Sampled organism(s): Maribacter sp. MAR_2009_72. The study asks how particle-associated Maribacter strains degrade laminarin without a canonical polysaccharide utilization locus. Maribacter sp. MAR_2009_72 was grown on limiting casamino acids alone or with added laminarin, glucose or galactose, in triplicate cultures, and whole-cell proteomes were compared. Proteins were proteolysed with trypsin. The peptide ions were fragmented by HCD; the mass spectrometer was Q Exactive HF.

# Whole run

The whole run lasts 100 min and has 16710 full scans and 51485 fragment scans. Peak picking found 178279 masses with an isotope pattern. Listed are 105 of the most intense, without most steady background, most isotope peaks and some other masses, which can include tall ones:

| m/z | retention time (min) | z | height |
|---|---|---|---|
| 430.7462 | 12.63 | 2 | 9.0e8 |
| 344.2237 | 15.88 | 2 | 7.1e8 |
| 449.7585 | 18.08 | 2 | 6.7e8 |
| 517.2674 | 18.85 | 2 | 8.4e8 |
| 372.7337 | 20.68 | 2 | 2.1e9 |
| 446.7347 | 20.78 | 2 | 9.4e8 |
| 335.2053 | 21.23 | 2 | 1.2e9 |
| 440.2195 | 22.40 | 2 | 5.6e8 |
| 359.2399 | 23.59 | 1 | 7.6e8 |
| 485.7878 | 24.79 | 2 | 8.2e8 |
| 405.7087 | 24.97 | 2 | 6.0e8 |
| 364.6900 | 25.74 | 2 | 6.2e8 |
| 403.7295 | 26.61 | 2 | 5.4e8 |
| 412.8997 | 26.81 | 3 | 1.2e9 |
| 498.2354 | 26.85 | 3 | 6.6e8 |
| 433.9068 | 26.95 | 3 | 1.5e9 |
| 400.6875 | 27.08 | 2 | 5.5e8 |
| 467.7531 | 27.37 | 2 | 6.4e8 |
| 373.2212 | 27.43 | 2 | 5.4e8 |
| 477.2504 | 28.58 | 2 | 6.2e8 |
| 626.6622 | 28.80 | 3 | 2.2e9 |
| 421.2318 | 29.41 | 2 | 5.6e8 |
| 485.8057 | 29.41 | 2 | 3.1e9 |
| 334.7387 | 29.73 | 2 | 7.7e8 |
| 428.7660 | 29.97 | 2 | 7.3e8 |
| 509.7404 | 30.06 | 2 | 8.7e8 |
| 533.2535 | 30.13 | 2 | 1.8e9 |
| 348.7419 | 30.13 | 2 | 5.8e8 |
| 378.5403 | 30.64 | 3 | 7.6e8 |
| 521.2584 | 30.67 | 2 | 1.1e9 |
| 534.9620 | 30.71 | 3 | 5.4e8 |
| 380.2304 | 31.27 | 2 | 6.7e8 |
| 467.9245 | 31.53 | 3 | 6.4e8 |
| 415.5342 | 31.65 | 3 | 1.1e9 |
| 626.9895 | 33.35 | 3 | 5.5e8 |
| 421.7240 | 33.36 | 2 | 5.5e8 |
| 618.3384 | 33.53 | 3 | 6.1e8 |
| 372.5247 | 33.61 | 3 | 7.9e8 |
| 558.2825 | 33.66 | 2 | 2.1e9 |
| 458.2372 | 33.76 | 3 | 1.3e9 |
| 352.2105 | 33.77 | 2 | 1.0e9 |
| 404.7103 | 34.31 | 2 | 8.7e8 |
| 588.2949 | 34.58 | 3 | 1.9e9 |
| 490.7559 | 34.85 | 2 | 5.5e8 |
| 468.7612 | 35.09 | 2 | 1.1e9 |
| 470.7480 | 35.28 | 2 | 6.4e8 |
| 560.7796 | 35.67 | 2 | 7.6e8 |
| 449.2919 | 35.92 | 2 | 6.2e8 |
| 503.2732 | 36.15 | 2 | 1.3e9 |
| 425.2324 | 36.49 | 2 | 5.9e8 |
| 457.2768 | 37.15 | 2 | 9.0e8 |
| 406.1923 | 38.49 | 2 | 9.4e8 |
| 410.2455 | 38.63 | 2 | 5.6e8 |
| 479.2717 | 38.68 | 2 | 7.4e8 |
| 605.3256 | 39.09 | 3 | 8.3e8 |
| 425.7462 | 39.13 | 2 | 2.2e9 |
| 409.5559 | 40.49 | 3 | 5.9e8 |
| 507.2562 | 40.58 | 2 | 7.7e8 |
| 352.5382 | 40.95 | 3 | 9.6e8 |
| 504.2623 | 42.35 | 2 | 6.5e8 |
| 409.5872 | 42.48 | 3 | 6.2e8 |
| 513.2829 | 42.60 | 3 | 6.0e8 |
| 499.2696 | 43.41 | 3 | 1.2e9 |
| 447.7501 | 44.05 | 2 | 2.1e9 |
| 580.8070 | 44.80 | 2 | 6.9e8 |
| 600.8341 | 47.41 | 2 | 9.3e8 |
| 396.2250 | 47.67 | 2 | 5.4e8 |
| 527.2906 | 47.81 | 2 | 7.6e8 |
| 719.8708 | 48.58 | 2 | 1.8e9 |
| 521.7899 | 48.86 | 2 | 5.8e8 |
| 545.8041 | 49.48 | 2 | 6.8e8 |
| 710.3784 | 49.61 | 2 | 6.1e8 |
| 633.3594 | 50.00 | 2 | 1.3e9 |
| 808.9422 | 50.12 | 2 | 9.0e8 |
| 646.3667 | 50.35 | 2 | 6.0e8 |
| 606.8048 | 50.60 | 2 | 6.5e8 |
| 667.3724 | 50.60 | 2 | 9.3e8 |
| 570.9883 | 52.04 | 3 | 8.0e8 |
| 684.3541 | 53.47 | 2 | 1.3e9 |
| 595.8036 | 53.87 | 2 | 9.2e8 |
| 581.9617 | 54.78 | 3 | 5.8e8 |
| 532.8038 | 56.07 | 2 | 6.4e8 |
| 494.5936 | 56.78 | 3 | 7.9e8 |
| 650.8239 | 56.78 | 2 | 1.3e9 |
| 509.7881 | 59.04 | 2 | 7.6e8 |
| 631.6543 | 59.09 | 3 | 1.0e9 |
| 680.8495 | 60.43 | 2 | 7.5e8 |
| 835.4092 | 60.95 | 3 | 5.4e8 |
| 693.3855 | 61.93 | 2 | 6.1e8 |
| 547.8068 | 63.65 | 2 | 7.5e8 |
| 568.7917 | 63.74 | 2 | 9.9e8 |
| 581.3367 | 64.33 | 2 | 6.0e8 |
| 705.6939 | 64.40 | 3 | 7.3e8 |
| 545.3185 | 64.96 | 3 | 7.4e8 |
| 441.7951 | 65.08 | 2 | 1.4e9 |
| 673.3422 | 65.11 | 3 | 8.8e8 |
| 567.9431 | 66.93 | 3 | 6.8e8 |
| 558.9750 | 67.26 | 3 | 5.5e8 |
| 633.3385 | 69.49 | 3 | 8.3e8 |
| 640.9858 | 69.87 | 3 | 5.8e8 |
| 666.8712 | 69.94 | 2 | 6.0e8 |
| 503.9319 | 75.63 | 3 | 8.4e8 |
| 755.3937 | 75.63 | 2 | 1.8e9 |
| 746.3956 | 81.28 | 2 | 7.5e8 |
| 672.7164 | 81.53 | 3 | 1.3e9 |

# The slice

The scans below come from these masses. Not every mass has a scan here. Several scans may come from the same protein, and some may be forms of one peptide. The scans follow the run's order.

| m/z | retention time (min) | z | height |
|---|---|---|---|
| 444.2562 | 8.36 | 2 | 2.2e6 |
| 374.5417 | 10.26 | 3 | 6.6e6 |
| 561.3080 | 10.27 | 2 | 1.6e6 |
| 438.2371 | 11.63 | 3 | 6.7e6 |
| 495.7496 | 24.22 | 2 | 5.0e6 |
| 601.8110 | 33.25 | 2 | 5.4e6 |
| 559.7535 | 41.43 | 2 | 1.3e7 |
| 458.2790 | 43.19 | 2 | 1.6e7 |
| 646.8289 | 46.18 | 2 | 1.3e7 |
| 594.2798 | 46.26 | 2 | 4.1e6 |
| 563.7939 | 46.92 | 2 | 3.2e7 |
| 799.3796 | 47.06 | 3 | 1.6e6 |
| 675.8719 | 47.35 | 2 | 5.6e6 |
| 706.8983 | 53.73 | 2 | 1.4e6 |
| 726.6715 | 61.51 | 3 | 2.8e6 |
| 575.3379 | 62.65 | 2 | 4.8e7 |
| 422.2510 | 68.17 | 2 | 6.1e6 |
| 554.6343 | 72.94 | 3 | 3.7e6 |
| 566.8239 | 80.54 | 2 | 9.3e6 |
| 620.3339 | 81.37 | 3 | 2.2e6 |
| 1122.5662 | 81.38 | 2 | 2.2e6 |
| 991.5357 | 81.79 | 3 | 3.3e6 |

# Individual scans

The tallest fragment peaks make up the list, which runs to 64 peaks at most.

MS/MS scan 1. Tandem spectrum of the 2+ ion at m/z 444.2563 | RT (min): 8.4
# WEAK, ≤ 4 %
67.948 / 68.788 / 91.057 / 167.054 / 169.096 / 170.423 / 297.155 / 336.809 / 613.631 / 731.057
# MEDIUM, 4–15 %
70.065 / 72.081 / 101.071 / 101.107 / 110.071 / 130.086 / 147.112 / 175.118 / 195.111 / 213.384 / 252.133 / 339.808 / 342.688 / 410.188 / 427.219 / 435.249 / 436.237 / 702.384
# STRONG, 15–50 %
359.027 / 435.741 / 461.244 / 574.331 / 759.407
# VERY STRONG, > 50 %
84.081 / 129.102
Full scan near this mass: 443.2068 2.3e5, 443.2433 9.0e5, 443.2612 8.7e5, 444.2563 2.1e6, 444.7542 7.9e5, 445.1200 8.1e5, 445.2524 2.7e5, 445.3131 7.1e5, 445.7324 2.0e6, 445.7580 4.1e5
Candidate: KGQISAQR
Match confidence: confident, 99%
Also possible: n/a
Ions assigned:
- 84.081: immonium K-NH3
- 461.244: y4
- 759.407: y7
- 435.741: parent-NH3++
- 574.331: y5
- 101.107: a1
- 175.118: y1
- 702.384: y6
- 101.071: immonium Q
- 342.688: y6-H2O++
- 435.249: parent-H2O++
- 169.096: b2-NH3
- 297.155: b3-NH3

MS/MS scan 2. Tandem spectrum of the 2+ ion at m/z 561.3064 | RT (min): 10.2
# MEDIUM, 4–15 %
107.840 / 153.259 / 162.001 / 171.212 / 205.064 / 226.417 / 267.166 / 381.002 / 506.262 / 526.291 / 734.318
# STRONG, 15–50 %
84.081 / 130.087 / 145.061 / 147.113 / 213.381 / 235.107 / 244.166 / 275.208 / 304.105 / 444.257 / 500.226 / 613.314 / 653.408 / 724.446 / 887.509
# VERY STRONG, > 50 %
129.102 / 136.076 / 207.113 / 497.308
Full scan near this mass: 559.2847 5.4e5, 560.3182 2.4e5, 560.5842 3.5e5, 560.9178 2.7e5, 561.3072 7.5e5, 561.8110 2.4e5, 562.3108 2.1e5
Candidate: AYYAHQIKK
Match confidence: confident, 99%
Also possible: n/a
Ions assigned:
- 207.113: a2
- 136.076: immonium Y
- 129.102: y1-H2O
- 235.107: b2
- 84.081: immonium K-NH3
- 147.113: y1
- 724.446: y6
- 887.509: y7
- 653.408: y5
- 130.087: y1-NH3
- 275.208: y2
- 444.257: y7++
- 500.226: int. YAHQ
- 734.318: b6

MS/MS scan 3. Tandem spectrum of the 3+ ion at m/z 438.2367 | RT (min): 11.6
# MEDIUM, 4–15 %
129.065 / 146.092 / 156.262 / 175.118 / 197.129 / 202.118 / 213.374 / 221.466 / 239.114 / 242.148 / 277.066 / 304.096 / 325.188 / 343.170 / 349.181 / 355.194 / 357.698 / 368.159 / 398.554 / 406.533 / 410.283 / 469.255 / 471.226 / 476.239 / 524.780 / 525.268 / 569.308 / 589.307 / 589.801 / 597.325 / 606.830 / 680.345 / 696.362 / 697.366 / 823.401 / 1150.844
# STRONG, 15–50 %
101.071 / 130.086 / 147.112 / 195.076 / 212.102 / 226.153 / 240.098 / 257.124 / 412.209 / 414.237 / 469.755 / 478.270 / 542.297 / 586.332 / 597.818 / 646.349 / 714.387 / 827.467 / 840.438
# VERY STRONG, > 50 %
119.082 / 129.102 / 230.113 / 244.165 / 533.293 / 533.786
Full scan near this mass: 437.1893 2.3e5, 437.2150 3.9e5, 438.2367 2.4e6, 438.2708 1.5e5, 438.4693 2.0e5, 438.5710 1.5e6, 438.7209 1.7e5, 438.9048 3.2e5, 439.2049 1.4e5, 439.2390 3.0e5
Candidate: TQQQLQGREPK
Match confidence: confident, 99%
Also possible: n/a
Ions assigned:
- 244.165: y2
- 533.786: y9-NH3++
- 230.113: b2
- 129.102: y1-H2O
- 533.293: y9-H2O++
- 542.297: y9++
- 101.071: immonium Q
- 586.332: y5
- 597.818: y10-NH3++
- 827.467: y7
- 714.387: y6
- 147.112: y1
- 414.237: y7++
- 212.102: b2-H2O
- 478.270: y8++
- 469.755: y8-NH3++
- 130.086: y1-NH3
- 226.153: y2-H2O
- 257.124: int. QQ
- 202.118: a2
- 242.148: int. QL
- 697.366: y6-NH3
- 597.325: y10-H2O++
- 357.698: y6++
- 349.181: y6-NH3++
- 471.226: int. QGRE
- 569.308: y5-NH3
- 343.170: int. GRE
- 355.194: y3-H2O

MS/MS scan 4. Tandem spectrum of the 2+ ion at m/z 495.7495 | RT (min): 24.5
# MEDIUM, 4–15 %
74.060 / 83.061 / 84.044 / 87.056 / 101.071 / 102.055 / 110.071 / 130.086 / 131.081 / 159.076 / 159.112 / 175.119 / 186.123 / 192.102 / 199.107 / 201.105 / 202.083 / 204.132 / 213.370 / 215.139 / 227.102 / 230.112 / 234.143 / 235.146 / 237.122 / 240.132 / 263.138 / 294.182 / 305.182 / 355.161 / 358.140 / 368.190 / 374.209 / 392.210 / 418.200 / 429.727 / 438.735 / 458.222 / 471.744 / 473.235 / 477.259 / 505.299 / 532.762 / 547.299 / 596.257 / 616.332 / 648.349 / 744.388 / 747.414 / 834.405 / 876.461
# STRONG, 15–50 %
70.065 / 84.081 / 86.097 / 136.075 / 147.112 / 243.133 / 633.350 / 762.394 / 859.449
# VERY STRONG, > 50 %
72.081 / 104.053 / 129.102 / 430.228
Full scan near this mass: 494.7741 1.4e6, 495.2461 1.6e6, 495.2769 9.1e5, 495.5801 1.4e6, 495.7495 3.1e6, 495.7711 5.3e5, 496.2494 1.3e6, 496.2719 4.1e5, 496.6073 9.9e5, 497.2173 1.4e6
Candidate: MPEQLSTGK
Match confidence: confident, 99%
Also possible: n/a
Ions assigned:
- 430.228: y8++
- 129.102: y1-H2O
- 104.053: immonium M
- 86.097: immonium L/I
- 70.065: immonium P
- 84.081: immonium K-NH3
- 859.449: y8
- 762.394: y7
- 147.112: y1
- 633.350: y6
- 374.209: y4-H2O
- 131.081: int. TG-CO
- 159.076: int. TG
- 84.044: immonium E-H2O
- 101.071: immonium Q
- 130.086: y1-NH3
- 392.210: y4
- 227.102: int. PE
- 199.107: int. PE-CO
- 505.299: y5
- 616.332: y6-NH3
- 358.140: b3
- 204.132: y2
- 305.182: y3
- 102.055: immonium E
- 355.161: int. PEQ
- 458.222: int. EQLS
- 74.060: immonium T
- 201.105: a2
- 744.388: y7-H2O
- 186.123: y2-H2O

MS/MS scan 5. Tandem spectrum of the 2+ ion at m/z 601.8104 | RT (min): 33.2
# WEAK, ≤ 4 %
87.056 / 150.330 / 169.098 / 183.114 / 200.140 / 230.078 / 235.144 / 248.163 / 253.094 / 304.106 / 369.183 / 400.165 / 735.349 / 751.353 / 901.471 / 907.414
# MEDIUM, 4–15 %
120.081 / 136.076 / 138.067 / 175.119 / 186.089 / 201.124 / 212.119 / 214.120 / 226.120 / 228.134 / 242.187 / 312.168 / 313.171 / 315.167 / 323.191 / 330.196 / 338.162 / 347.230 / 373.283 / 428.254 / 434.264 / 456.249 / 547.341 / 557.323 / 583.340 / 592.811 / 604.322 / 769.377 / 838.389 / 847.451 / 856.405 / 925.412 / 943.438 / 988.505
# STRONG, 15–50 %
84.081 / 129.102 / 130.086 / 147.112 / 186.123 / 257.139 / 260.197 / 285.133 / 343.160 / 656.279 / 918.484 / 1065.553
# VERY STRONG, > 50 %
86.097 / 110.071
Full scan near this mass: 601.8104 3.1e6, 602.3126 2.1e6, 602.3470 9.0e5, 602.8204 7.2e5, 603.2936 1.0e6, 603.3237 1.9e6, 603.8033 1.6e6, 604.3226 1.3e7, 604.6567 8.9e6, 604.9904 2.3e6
Candidate: HFANADLSSIK
Match confidence: confident, 99%
Also possible: n/a
Ions assigned:
- 110.071: immonium H
- 86.097: immonium L/I
- 285.133: b2
- 257.139: a2
- 129.102: y1-H2O
- 918.484: y9
- 147.112: y1
- 84.081: immonium K-NH3
- 260.197: y2
- 1065.553: y10
- 130.086: y1-NH3
- 656.279: b6
- 547.341: y5
- 847.451: y8
- 120.081: immonium F
- 925.412: b9-H2O
- 347.230: y3
- 338.162: b3-H2O
- 434.264: y4
- 201.124: int. LS
- 943.438: b9
- 856.405: b8
- 592.811: parent-H2O++
- 242.187: y2-H2O
- 186.089: int. AN
- 769.377: b7
- 330.196: y3-NH3
- 838.389: b8-H2O
- 901.471: y9-NH3
- 87.056: immonium N
- 751.353: b7-H2O
- 183.114: int. LS-H2O

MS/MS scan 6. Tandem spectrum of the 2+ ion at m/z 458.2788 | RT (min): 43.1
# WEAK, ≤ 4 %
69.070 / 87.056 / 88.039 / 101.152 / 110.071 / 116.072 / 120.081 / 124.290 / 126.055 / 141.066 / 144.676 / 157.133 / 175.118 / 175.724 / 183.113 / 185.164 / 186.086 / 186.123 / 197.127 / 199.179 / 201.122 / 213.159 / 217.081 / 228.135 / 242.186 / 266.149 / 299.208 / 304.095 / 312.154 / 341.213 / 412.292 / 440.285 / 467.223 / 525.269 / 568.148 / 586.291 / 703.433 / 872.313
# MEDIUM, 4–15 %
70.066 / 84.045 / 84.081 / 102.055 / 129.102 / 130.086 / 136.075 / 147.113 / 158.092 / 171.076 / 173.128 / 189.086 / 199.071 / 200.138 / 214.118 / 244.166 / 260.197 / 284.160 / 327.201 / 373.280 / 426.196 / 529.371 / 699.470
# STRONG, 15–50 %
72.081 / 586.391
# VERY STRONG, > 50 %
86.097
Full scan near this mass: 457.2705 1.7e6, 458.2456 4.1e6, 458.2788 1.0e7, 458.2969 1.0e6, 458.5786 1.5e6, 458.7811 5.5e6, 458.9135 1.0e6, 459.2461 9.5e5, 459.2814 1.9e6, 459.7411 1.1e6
Candidate: ESIGGVILK
Match confidence: confident, 99%
Also possible: n/a
Ions assigned:
- 86.097: immonium L/I
- 586.391: y6
- 72.081: immonium V
- 129.102: y1-H2O
- 260.197: y2
- 147.113: y1
- 327.201: int. IGGV
- 84.081: immonium K-NH3
- 529.371: y5
- 199.071: b2-H2O
- 214.118: int. GGV
- 373.280: y3
- 130.086: y1-NH3
- 189.086: a2
- 102.055: a1
- 84.045: immonium E-H2O
- 426.196: b5-H2O
- 173.128: int. SI-CO
- 699.470: y7
- 312.154: b3-H2O
- 185.164: int. VI-CO
- 217.081: b2
- 213.159: int. VI
- 183.113: int. SI-H2O
- 242.186: y2-H2O
- 201.122: int. SI
- 228.135: int. IGG
- 525.269: b6-H2O

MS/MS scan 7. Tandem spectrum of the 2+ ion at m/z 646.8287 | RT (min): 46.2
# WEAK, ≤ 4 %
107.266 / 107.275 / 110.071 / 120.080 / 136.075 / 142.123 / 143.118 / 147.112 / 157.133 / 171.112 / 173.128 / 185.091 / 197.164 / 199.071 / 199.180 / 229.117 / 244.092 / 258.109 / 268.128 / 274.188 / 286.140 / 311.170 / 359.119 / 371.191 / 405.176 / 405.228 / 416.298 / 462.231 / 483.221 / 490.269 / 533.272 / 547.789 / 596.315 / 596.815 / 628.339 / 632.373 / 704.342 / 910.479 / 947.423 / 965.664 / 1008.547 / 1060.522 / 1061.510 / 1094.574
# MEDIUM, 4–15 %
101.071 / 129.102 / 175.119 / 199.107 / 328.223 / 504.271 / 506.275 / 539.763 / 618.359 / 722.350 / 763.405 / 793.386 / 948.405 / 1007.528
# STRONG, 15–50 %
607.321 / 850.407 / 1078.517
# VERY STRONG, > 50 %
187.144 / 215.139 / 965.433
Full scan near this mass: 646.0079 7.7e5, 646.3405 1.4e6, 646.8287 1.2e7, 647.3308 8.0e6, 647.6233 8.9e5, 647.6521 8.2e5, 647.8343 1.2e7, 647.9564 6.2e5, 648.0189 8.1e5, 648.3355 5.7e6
Candidate: TLLN[Deamidated]GADTTMVR
Match confidence: confident, 99%
Also possible: n/a
Ions assigned:
- 187.144: a2
- 965.433: y9
- 215.139: b2
- 1078.517: y10
- 850.407: y8
- 607.321: y5
- 722.350: y6
- 539.763: y10++
- 175.119: y1
- 793.386: y7
- 948.405: y9-NH3
- 506.275: y4
- 328.223: b3
- 947.423: y9-H2O
- 244.092: int. N[Deamidated]GA
- 229.117: int. LN[Deamidated]
- 274.188: y2
- 483.221: y9++
- 286.140: int. LN[Deamidated]G
- 405.228: y3
- 704.342: y6-H2O
- 359.119: int. N[Deamidated]GAD

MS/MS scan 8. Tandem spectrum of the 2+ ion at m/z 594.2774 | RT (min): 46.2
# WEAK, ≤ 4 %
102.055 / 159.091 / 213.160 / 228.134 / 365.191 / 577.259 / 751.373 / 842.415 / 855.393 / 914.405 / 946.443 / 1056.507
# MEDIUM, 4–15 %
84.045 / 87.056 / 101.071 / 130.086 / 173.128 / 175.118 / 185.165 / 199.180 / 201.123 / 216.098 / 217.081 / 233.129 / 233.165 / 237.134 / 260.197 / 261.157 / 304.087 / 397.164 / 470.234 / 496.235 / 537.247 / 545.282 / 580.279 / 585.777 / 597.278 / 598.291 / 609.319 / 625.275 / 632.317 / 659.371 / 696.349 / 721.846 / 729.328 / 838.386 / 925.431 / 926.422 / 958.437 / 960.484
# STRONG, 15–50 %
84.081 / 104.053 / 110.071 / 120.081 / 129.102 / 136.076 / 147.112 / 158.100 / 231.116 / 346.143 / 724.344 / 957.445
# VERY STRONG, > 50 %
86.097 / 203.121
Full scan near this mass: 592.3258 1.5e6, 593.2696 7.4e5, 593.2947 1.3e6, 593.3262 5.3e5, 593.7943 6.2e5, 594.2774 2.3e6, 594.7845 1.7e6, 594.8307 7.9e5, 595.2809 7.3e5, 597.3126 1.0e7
Candidate: MVDLMQHVNT
Match confidence: confident, 99%
Also possible: n/a
Ions assigned:
- 203.121: a2
- 86.097: immonium L/I
- 104.053: immonium M
- 110.071: immonium H
- 346.143: b3
- 231.116: b2
- 957.445: y8
- 470.234: y4
- 729.328: y6
- 84.045: immonium Q-NH3
- 101.071: immonium Q
- 216.098: y2-H2O
- 87.056: immonium N
- 237.134: int. HV
- 580.279: y5-H2O
- 397.164: int. MQH
- 217.081: y2-NH3
- 598.291: y5
- 496.235: int. MQHV
- 855.393: b7
- 102.055: y1-H2O
- 365.191: int. QHV
- 1056.507: y9
- 842.415: y7

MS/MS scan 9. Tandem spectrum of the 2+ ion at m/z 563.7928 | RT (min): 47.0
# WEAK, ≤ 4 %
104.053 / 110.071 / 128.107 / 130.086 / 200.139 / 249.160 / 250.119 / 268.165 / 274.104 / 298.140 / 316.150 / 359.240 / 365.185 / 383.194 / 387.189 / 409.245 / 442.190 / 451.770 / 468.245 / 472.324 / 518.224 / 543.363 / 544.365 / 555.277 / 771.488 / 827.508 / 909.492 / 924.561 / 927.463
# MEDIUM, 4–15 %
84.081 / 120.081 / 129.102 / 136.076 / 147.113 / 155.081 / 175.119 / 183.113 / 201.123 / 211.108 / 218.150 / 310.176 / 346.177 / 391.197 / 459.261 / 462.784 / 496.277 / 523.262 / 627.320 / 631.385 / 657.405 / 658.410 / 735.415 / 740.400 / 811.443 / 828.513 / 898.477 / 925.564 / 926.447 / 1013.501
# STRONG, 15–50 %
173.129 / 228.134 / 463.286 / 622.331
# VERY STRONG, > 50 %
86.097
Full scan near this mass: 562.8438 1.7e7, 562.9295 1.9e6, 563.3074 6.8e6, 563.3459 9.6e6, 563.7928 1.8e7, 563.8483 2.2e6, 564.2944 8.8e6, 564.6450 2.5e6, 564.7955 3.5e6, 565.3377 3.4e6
Candidate: ISDALMSVYK
Match confidence: confident, 99%
Also possible: n/a
Ions assigned:
- 86.097: immonium L/I
- 173.129: a2
- 201.123: b2
- 1013.501: y9
- 136.076: immonium Y
- 310.176: y2
- 129.102: y1-H2O
- 627.320: y5
- 740.400: y6
- 496.277: y4
- 183.113: b2-H2O
- 811.443: y7
- 147.113: y1
- 84.081: immonium K-NH3
- 274.104: int. SDA
- 316.150: b3
- 387.189: b4
- 298.140: b3-H2O
- 130.086: y1-NH3
- 555.277: parent-NH3++
- 409.245: y3
- 104.053: immonium M
Likely also present: VTPGLNAIALR (2+, m/z 562.84): y1 175.119, y3 359.240, y4 472.324, y5 543.363, y6 657.405, y8 827.508, y9 924.561

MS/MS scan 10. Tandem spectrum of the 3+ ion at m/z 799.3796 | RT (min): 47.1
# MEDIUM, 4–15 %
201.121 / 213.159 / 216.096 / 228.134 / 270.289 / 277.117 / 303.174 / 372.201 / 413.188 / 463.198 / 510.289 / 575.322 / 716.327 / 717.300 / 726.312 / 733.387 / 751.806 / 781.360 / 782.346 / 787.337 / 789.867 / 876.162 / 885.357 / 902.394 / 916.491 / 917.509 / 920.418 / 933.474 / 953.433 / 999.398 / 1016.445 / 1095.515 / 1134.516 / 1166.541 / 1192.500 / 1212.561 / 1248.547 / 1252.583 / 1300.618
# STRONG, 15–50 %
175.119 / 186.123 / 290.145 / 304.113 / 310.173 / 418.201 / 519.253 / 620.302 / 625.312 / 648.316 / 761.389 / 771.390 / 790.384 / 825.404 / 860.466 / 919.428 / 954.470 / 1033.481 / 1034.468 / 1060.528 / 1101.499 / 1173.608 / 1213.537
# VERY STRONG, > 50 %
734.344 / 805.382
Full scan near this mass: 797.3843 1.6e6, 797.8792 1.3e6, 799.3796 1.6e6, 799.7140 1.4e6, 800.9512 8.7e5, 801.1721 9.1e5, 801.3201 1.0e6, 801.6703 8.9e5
Candidate: GKWFEIVSSNGGTNNANTTQDR
Match confidence: confident, 99%
Also possible: n/a
Ions assigned:
- 734.344: y6
- 805.382: y7
- 620.302: y5
- 175.119: y1
- 919.428: y8
- 519.253: y4
- 860.466: b7
- 1033.481: y9
- 761.389: b6
- 186.123: b2
- 418.201: y3
- 290.145: y2
- 648.316: b5
- 1248.547: y12
- 1016.445: y9-NH3
- 463.198: int. WFE
- 372.201: b3
- 1134.516: y10
- 902.394: y8-NH3
- 716.327: y6-H2O
- 216.096: int. TN
- 213.159: int. IV
- 277.117: int. FE

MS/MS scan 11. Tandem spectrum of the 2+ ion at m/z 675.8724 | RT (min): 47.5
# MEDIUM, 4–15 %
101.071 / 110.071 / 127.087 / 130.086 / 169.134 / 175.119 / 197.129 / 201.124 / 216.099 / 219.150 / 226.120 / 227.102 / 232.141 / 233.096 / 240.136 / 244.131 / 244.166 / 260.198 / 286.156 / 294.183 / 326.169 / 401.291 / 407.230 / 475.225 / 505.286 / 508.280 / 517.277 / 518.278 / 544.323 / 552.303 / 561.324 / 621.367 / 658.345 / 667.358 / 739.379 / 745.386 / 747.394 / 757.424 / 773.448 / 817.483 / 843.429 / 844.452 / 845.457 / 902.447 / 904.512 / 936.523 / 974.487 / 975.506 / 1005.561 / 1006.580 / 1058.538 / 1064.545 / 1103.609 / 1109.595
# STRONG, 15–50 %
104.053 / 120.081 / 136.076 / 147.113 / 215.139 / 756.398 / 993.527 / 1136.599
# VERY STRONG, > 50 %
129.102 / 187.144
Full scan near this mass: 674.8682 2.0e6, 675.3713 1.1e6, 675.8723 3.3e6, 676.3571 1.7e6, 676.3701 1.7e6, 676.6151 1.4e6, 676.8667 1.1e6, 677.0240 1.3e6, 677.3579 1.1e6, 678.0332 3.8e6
Candidate: TIMTSPVITYPK
Match confidence: confident, 99%
Also possible: n/a
Ions assigned:
- 187.144: a2
- 129.102: y1-H2O
- 215.139: b2
- 136.076: immonium Y
- 1136.599: y10
- 104.053: immonium M
- 147.113: y1
- 1005.561: y9
- 817.483: y7
- 904.512: y8
- 244.166: y2
- 130.086: y1-NH3
- 197.129: b2-H2O
- 508.280: y4
- 233.096: int. MT
- 407.230: y3
- 667.358: parent-NH3++
- 621.367: y5

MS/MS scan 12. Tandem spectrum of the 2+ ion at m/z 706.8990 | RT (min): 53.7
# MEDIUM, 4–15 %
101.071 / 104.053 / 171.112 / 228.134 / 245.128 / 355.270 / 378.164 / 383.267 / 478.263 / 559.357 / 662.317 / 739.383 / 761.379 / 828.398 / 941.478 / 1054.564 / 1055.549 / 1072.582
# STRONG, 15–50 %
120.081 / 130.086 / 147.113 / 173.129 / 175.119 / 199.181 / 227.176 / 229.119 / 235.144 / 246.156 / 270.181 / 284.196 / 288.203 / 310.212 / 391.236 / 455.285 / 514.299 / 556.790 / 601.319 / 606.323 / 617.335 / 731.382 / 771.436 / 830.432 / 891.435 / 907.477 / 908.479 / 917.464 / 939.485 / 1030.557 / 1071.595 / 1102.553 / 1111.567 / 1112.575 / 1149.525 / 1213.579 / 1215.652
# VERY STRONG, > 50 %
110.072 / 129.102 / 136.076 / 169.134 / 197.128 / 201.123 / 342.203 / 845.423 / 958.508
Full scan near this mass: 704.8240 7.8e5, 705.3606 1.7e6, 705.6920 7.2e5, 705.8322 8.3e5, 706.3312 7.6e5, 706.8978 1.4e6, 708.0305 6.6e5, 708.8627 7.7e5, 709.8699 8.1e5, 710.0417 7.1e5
Candidate: IDILINNGGLSQR
Match confidence: likely, 75%
Also possible: IDLLINNGGLSQR (unlikely, 10%); IDILINNGGISQR (unlikely, 10%)
Leucine and isoleucine cannot be told apart here.
Ions assigned for the first candidate:
- 845.423: y8
- 342.203: b3
- 958.508: y9
- 201.123: a2
- 175.119: y1
- 229.119: b2
- 1071.595: y10
- 455.285: b4
- 617.335: y6
- 731.382: y7
- 101.071: immonium Q
- 941.478: y9-NH3
- 828.398: y8-NH3
- 1054.564: y10-NH3
- 228.134: int. GGL

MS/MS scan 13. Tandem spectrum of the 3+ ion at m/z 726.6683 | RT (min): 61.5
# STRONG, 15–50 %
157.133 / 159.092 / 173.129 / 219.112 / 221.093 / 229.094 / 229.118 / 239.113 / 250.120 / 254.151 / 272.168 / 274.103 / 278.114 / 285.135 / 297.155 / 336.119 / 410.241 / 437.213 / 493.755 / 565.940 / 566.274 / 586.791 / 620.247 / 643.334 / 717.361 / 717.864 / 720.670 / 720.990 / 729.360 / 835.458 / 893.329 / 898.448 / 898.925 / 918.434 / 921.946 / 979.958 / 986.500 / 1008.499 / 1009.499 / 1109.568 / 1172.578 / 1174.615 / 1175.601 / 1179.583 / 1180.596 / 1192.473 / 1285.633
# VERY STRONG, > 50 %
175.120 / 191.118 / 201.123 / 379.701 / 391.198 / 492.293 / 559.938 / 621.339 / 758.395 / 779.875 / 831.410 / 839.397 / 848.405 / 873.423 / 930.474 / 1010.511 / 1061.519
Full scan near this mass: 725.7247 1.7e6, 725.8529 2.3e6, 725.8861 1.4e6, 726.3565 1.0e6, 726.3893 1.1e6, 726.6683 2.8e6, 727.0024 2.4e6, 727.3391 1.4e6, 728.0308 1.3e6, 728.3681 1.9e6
Candidate: DGYFHTGDIGEIDHEGFLR
Match confidence: confident, 99%
Also possible: n/a
Ions assigned:
- 758.395: y6
- 873.423: y7
- 492.293: y4
- 621.339: y5
- 779.875: y14++
- 848.405: y15++
- 379.701: y6++
- 175.120: y1
- 201.123: int. DI-CO
- 839.397: y15-H2O++
- 336.119: b3
- 643.334: y11++
- 720.990: parent-NH3+++
- 1192.473: b11
- 729.360: y13++
- 893.329: b8
- 1172.578: y10
- 620.247: b5
- 437.213: y7++
- 493.755: y8++
- 986.500: y8
- 274.103: int. TGD
- 229.118: int. DI
- 285.135: int. FH
- 921.946: y16++
- 1285.633: y11
- 239.113: int. HT
- 586.791: y10++
- 221.093: int. GY
- 720.670: parent-H2O+++

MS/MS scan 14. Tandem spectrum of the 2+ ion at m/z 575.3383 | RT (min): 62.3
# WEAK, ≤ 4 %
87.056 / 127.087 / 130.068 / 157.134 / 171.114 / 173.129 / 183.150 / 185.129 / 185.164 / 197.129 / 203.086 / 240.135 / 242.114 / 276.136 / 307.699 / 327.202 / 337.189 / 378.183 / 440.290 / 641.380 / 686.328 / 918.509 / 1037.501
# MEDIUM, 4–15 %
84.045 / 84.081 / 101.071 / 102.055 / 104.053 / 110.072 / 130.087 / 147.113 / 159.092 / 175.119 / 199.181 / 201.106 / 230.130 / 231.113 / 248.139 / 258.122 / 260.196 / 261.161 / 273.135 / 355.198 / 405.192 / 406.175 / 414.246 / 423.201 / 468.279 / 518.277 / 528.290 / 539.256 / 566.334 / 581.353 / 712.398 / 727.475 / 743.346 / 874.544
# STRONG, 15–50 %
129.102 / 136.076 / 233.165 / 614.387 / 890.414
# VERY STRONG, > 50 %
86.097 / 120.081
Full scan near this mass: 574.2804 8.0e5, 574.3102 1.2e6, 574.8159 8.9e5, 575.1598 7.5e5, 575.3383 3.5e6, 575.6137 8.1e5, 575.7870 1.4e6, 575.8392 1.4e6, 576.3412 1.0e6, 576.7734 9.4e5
Candidate: QFFIPGSLIK
Match confidence: confident, 99%
Also possible: n/a
Ions assigned:
- 86.097: immonium L/I
- 120.081: immonium F
- 614.387: y6
- 233.165: int. FI-CO
- 129.102: y1-H2O
- 84.081: immonium K-NH3
- 147.113: y1
- 355.198: int. IPGS
- 84.045: immonium Q-NH3
- 248.139: a2
- 566.334: parent-H2O++
- 261.161: int. FI
- 101.071: a1
- 405.192: b3-H2O
- 258.122: b2-H2O
- 874.544: y8
- 727.475: y7
- 130.087: y1-NH3
- 406.175: b3-NH3
- 518.277: b4-H2O
- 423.201: b3
- 260.196: y2
- 242.114: int. PGS
- 276.136: b2
- 307.699: y6++

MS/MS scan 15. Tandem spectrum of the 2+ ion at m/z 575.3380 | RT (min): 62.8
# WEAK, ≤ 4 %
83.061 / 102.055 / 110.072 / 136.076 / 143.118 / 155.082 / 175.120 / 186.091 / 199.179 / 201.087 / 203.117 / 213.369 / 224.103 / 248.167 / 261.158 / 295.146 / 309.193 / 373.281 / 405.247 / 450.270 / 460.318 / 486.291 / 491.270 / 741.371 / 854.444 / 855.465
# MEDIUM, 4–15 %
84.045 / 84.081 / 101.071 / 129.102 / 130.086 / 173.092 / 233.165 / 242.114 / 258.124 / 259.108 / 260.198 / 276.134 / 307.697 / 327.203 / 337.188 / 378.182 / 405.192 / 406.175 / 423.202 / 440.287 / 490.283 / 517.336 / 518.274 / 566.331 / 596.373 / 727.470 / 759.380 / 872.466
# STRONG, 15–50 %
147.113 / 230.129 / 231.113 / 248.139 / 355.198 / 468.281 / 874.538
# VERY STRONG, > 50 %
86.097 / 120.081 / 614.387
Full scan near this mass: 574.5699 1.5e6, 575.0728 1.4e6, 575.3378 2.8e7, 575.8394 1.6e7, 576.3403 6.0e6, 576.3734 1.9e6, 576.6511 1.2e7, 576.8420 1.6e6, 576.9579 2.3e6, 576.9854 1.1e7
Same precursor as scan 14. Recurring here: that scan's b2, b3, y1, y2, y6, y6++, y7 and y8.
Candidate: QFFIPGSLIK
Match confidence: confident, 99%
Also possible: n/a
Ions assigned:
- 614.387: y6
- 86.097: immonium L/I
- 120.081: immonium F
- 355.198: int. IPGS
- 248.139: a2
- 874.538: y8
- 468.281: int. PGSLI
- 147.113: y1
- 566.331: parent-H2O++
- 405.192: b3-H2O
- 258.124: b2-H2O
- 406.175: b3-NH3
- 423.202: b3
- 727.470: y7
- 129.102: y1-H2O
- 276.134: b2
- 518.274: b4-H2O
- 233.165: int. FI-CO
- 260.198: y2
- 84.081: immonium K-NH3
- 130.086: y1-NH3
- 307.697: y6++
- 101.071: a1
- 242.114: int. PGS
- 84.045: immonium Q-NH3
- 759.380: b7-H2O
- 872.466: b8-H2O
- 517.336: y5
- 596.373: y6-H2O
- 259.108: b2-NH3
- 155.082: int. PG
- 224.103: int. PGS-H2O
- 373.281: y3
- 460.318: y4
- 261.158: int. FI
- 295.146: int. FF

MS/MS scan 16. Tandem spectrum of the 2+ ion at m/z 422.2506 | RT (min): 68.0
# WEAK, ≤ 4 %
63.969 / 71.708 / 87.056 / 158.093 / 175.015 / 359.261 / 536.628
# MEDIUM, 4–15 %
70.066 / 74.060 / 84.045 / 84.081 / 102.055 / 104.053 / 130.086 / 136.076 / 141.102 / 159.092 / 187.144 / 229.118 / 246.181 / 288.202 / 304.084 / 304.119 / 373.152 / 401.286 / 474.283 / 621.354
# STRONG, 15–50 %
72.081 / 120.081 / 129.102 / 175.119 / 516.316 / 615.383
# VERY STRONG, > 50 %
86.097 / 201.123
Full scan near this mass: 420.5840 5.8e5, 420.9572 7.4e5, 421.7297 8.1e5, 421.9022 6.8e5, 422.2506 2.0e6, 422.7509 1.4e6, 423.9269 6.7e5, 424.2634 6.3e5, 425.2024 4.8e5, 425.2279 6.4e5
Candidate: DIVDLLR
Match confidence: confident, 99%
Also possible: n/a
Ions assigned:
- 201.123: a2
- 86.097: immonium L/I
- 615.383: y5
- 72.081: immonium V
- 175.119: y1
- 516.316: y4
- 401.286: y3
- 229.118: b2
- 288.202: y2
- 158.093: y1-NH3

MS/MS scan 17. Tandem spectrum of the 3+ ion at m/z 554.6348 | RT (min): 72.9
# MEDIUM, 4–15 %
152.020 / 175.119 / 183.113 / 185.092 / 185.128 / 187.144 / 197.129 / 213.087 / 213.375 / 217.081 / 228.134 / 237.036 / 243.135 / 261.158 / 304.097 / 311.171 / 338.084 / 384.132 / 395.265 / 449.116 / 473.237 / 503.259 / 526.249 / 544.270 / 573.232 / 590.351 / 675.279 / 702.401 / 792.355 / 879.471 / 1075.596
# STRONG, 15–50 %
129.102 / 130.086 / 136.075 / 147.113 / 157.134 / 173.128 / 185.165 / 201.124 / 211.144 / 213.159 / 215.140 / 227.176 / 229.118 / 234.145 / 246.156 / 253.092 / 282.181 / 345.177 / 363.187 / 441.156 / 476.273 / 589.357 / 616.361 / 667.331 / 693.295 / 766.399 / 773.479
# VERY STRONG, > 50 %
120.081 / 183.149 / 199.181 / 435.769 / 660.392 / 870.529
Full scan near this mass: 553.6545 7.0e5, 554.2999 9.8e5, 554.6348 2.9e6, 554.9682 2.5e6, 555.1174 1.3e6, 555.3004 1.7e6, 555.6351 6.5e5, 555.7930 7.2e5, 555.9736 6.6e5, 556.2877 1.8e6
Candidate: none found

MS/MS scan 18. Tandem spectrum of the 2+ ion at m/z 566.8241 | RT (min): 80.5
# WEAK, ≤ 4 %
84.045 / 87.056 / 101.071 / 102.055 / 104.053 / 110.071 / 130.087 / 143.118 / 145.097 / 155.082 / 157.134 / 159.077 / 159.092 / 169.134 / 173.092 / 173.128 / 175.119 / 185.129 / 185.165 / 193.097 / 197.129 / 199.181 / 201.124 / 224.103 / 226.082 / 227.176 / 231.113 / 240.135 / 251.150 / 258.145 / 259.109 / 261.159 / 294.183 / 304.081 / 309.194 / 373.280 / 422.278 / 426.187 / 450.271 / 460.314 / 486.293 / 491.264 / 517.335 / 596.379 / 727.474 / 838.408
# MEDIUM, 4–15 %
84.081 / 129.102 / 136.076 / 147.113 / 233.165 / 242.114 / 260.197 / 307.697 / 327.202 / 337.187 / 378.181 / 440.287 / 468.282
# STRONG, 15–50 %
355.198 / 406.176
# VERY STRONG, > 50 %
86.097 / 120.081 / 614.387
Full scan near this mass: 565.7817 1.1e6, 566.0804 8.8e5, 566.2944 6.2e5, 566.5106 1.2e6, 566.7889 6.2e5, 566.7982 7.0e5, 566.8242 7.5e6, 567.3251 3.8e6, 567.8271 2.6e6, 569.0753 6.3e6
Compared with scan 15, this peptide measures about 17.03 Da lighter. Recurring here: that scan's y1, y2, y3, y4, y5, y6, y6++ and y7. Shifted by that mass: scan 15's b2 to 259.109, b3 to 406.176.
Candidate: [Gln->pyro-Glu]-QFFIPGSLIK
Match confidence: confident, 99%
Also possible: n/a
Ions assigned:
- 614.387: y6
- 120.081: immonium F
- 86.097: immonium L/I
- 355.198: int. IPGS
- 406.176: b3
- 233.165: int. FI-CO
- 468.282: int. PGSLI
- 242.114: int. PGS
- 129.102: y1-H2O
- 307.697: y6++
- 378.181: a3
- 147.113: y1
- 84.081: immonium K-NH3
- 260.197: y2
- 517.335: y5
- 224.103: int. PGS-H2O
- 596.379: y6-H2O
- 727.474: y7
- 231.113: a2
- 84.045: a1
- 130.087: y1-NH3
- 373.280: y3
- 201.124: int. SL
- 155.082: int. PG
- 173.128: int. SL-CO
- 261.159: int. FI
- 259.109: b2
- 460.314: y4
- 227.176: int. LI
- 101.071: immonium Q
- 258.145: int. GSL
- 240.135: int. GSL-H2O
- 199.181: int. LI-CO

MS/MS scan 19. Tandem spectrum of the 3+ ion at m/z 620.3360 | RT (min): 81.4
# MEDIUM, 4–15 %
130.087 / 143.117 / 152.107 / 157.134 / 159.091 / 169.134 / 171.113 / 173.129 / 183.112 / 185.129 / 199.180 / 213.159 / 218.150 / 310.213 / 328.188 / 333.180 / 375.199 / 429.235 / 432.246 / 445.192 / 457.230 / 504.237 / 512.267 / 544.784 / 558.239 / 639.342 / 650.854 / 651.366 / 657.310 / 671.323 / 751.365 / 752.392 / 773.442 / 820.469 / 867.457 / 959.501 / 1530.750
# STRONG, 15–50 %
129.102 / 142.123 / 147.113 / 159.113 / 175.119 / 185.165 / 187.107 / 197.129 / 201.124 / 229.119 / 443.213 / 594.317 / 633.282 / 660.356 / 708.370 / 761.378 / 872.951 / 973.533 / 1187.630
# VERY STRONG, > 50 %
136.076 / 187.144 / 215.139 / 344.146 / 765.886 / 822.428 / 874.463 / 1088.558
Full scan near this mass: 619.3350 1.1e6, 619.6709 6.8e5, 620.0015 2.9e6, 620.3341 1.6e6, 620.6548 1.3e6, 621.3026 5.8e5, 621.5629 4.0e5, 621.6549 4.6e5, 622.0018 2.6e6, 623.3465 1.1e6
Candidate: ITIDDIVDVIKEEAER via the M+1 peak
Match confidence: confident, 99%
Also possible: n/a
Ions assigned:
- 187.144: a2
- 1088.558: y9
- 215.139: b2
- 765.886: y13++
- 822.428: y14++
- 344.146: int. IDD
- 874.463: y7
- 1187.630: y10
- 761.378: y6
- 872.951: y15++
- 201.124: int. ID-CO
- 175.119: y1
- 633.282: y5
- 229.119: int. ID
- 973.533: y8
- 594.317: y10++
- 197.129: b2-H2O
- 708.370: y12++
- 443.213: int. DDIV
- 185.165: int. IV-CO
- 650.854: y11++
- 445.192: int. TIDD
- 504.237: y4
- 375.199: y3
- 544.784: y9++
- 328.188: int. DIV
- 457.230: int. IDDI
- 213.159: int. IV
- 310.213: b3-H2O
- 1530.750: y13

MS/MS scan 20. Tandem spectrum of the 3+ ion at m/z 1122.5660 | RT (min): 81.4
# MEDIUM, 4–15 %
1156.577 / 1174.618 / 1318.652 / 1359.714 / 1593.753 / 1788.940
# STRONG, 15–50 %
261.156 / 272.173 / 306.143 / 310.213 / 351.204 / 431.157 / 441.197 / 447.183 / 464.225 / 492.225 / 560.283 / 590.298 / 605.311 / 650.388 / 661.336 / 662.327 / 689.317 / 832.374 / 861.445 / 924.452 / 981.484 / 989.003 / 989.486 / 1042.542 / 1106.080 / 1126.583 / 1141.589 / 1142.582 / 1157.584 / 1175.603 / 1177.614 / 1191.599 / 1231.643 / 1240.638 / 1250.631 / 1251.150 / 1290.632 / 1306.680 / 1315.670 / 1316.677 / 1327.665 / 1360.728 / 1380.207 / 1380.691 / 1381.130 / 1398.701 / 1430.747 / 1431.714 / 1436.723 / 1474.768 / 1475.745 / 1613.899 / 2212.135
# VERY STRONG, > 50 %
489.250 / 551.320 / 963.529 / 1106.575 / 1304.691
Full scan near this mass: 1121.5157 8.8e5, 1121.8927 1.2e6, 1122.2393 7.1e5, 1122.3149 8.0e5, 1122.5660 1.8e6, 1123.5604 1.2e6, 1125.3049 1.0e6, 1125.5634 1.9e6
Candidate: TGFWIEEFAAPYYSLLDKGAEITVATPMGGK via the M+3 peak
Match confidence: confident, 99%
Also possible: n/a
Ions assigned:
- 489.250: y5
- 1106.575: y21++ M+1
- 492.225: b4
- 306.143: b3
- 1231.643: y13
- 661.336: y7
- 1141.589: y22++
- 1106.080: y21++
- 590.298: y6
- 861.445: y9
- 605.311: b5
- 1474.768: y15
- 1360.728: y14 M+1
- 261.156: y3
- 1157.584: y12-NH3
- 1250.631: y24++
- 1174.618: y12
- 1359.714: y14

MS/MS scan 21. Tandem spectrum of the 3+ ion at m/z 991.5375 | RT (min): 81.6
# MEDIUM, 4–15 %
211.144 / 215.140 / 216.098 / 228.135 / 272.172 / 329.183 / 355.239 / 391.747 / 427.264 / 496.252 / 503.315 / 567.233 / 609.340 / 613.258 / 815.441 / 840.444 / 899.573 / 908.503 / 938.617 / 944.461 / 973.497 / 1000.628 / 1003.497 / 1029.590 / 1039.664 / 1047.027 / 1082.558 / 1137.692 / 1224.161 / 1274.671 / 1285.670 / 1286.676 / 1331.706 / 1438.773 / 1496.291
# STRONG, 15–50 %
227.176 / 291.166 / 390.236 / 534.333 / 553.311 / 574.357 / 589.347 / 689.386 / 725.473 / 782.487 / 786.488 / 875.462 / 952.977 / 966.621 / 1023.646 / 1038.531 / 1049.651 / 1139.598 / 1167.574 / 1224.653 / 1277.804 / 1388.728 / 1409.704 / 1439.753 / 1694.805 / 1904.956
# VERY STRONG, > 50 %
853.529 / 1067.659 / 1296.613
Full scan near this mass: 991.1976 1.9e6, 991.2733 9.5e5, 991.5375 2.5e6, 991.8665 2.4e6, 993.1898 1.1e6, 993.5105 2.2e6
Candidate: RVVVTGLGALTPIGNNIEEYWDALVSGK via the M+1 peak
Match confidence: confident, 99%
Also possible: n/a
Ions assigned:
- 1067.659: b11
- 1296.613: y11
- 853.529: b9
- 291.166: y3
- 966.621: b10
- 1038.531: y9
- 782.487: b8
- 1167.574: y10
- 875.462: y8
- 952.977: y17++
- 390.236: y4
- 1277.804: b13
- 574.357: y6
- 534.333: b11++
- 1694.805: y15
- 1049.651: b11-H2O
- 1904.956: y17
- 689.386: y7
- 725.473: b7
- 1409.704: y12
- 503.315: y5
- 391.747: b8++
- 211.144: int. PI
- 1039.664: a11
- 355.239: b3
- 228.135: int. NI
- 609.340: int. PIGNNI
- 496.252: int. PIGNN
- 215.140: int. LT
- 427.264: b9++
- 938.617: a10
- 944.461: y17-NH3++
- 1003.497: y18++
- 329.183: int. TGLG

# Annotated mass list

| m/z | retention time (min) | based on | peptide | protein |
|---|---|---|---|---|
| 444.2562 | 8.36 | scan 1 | KGQISAQR | - |
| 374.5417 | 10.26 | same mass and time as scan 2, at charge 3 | AYYAHQIKK | - |
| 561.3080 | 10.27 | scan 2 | AYYAHQIKK | - |
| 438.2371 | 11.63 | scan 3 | TQQQLQGREPK | - |
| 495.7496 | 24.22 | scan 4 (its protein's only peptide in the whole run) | MPEQLSTGK | Por secretion system C-terminal sorting domain-containing protein (A0ABY0UV63) (rests on one peptide) |
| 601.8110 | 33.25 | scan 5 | HFANADLSSIK | - |
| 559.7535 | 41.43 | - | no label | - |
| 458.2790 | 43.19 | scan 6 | ESIGGVILK | - |
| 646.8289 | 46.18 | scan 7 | TLLN[Deamidated]GADTTMVR | - |
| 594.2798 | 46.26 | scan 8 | MVDLMQHVNT | - |
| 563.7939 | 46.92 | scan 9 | ISDALMSVYK | - |
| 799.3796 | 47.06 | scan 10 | GKWFEIVSSNGGTNNANTTQDR | - |
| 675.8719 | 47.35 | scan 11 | TIMTSPVITYPK | - |
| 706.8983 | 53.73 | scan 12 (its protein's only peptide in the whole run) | IDILINNGGLSQR (I or L uncertain) | Short-chain dehydrogenase (A0ABY0UHT7) (rests on one peptide) |
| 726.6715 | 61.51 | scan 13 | DGYFHTGDIGEIDHEGFLR | - |
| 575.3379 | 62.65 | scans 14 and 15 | QFFIPGSLIK | - |
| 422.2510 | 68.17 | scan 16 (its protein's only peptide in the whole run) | DIVDLLR | Magnesium transporter MgtE (A0ABY0UUY8) (rests on one peptide) |
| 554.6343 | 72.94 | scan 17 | no label | - |
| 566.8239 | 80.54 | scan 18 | [Gln->pyro-Glu]-QFFIPGSLIK | - |
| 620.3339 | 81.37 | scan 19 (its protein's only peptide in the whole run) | ITIDDIVDVIKEEAER via the M+1 peak | Magnesium transporter MgtE (A0ABY0UUY8) (rests on one peptide) |
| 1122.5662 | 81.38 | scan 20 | TGFWIEEFAAPYYSLLDKGAEITVATPMGGK via the M+3 peak | - |
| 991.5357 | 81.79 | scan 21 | RVVVTGLGALTPIGNNIEEYWDALVSGK via the M+1 peak | - |

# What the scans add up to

- Scans 16 and 19: 2 peptides of Magnesium transporter MgtE (SAMN05192545_3043, A0ABY0UUY8, Maribacter dokdonensis). These scans cover residues 125-131 and 246-261 of its 450 residues.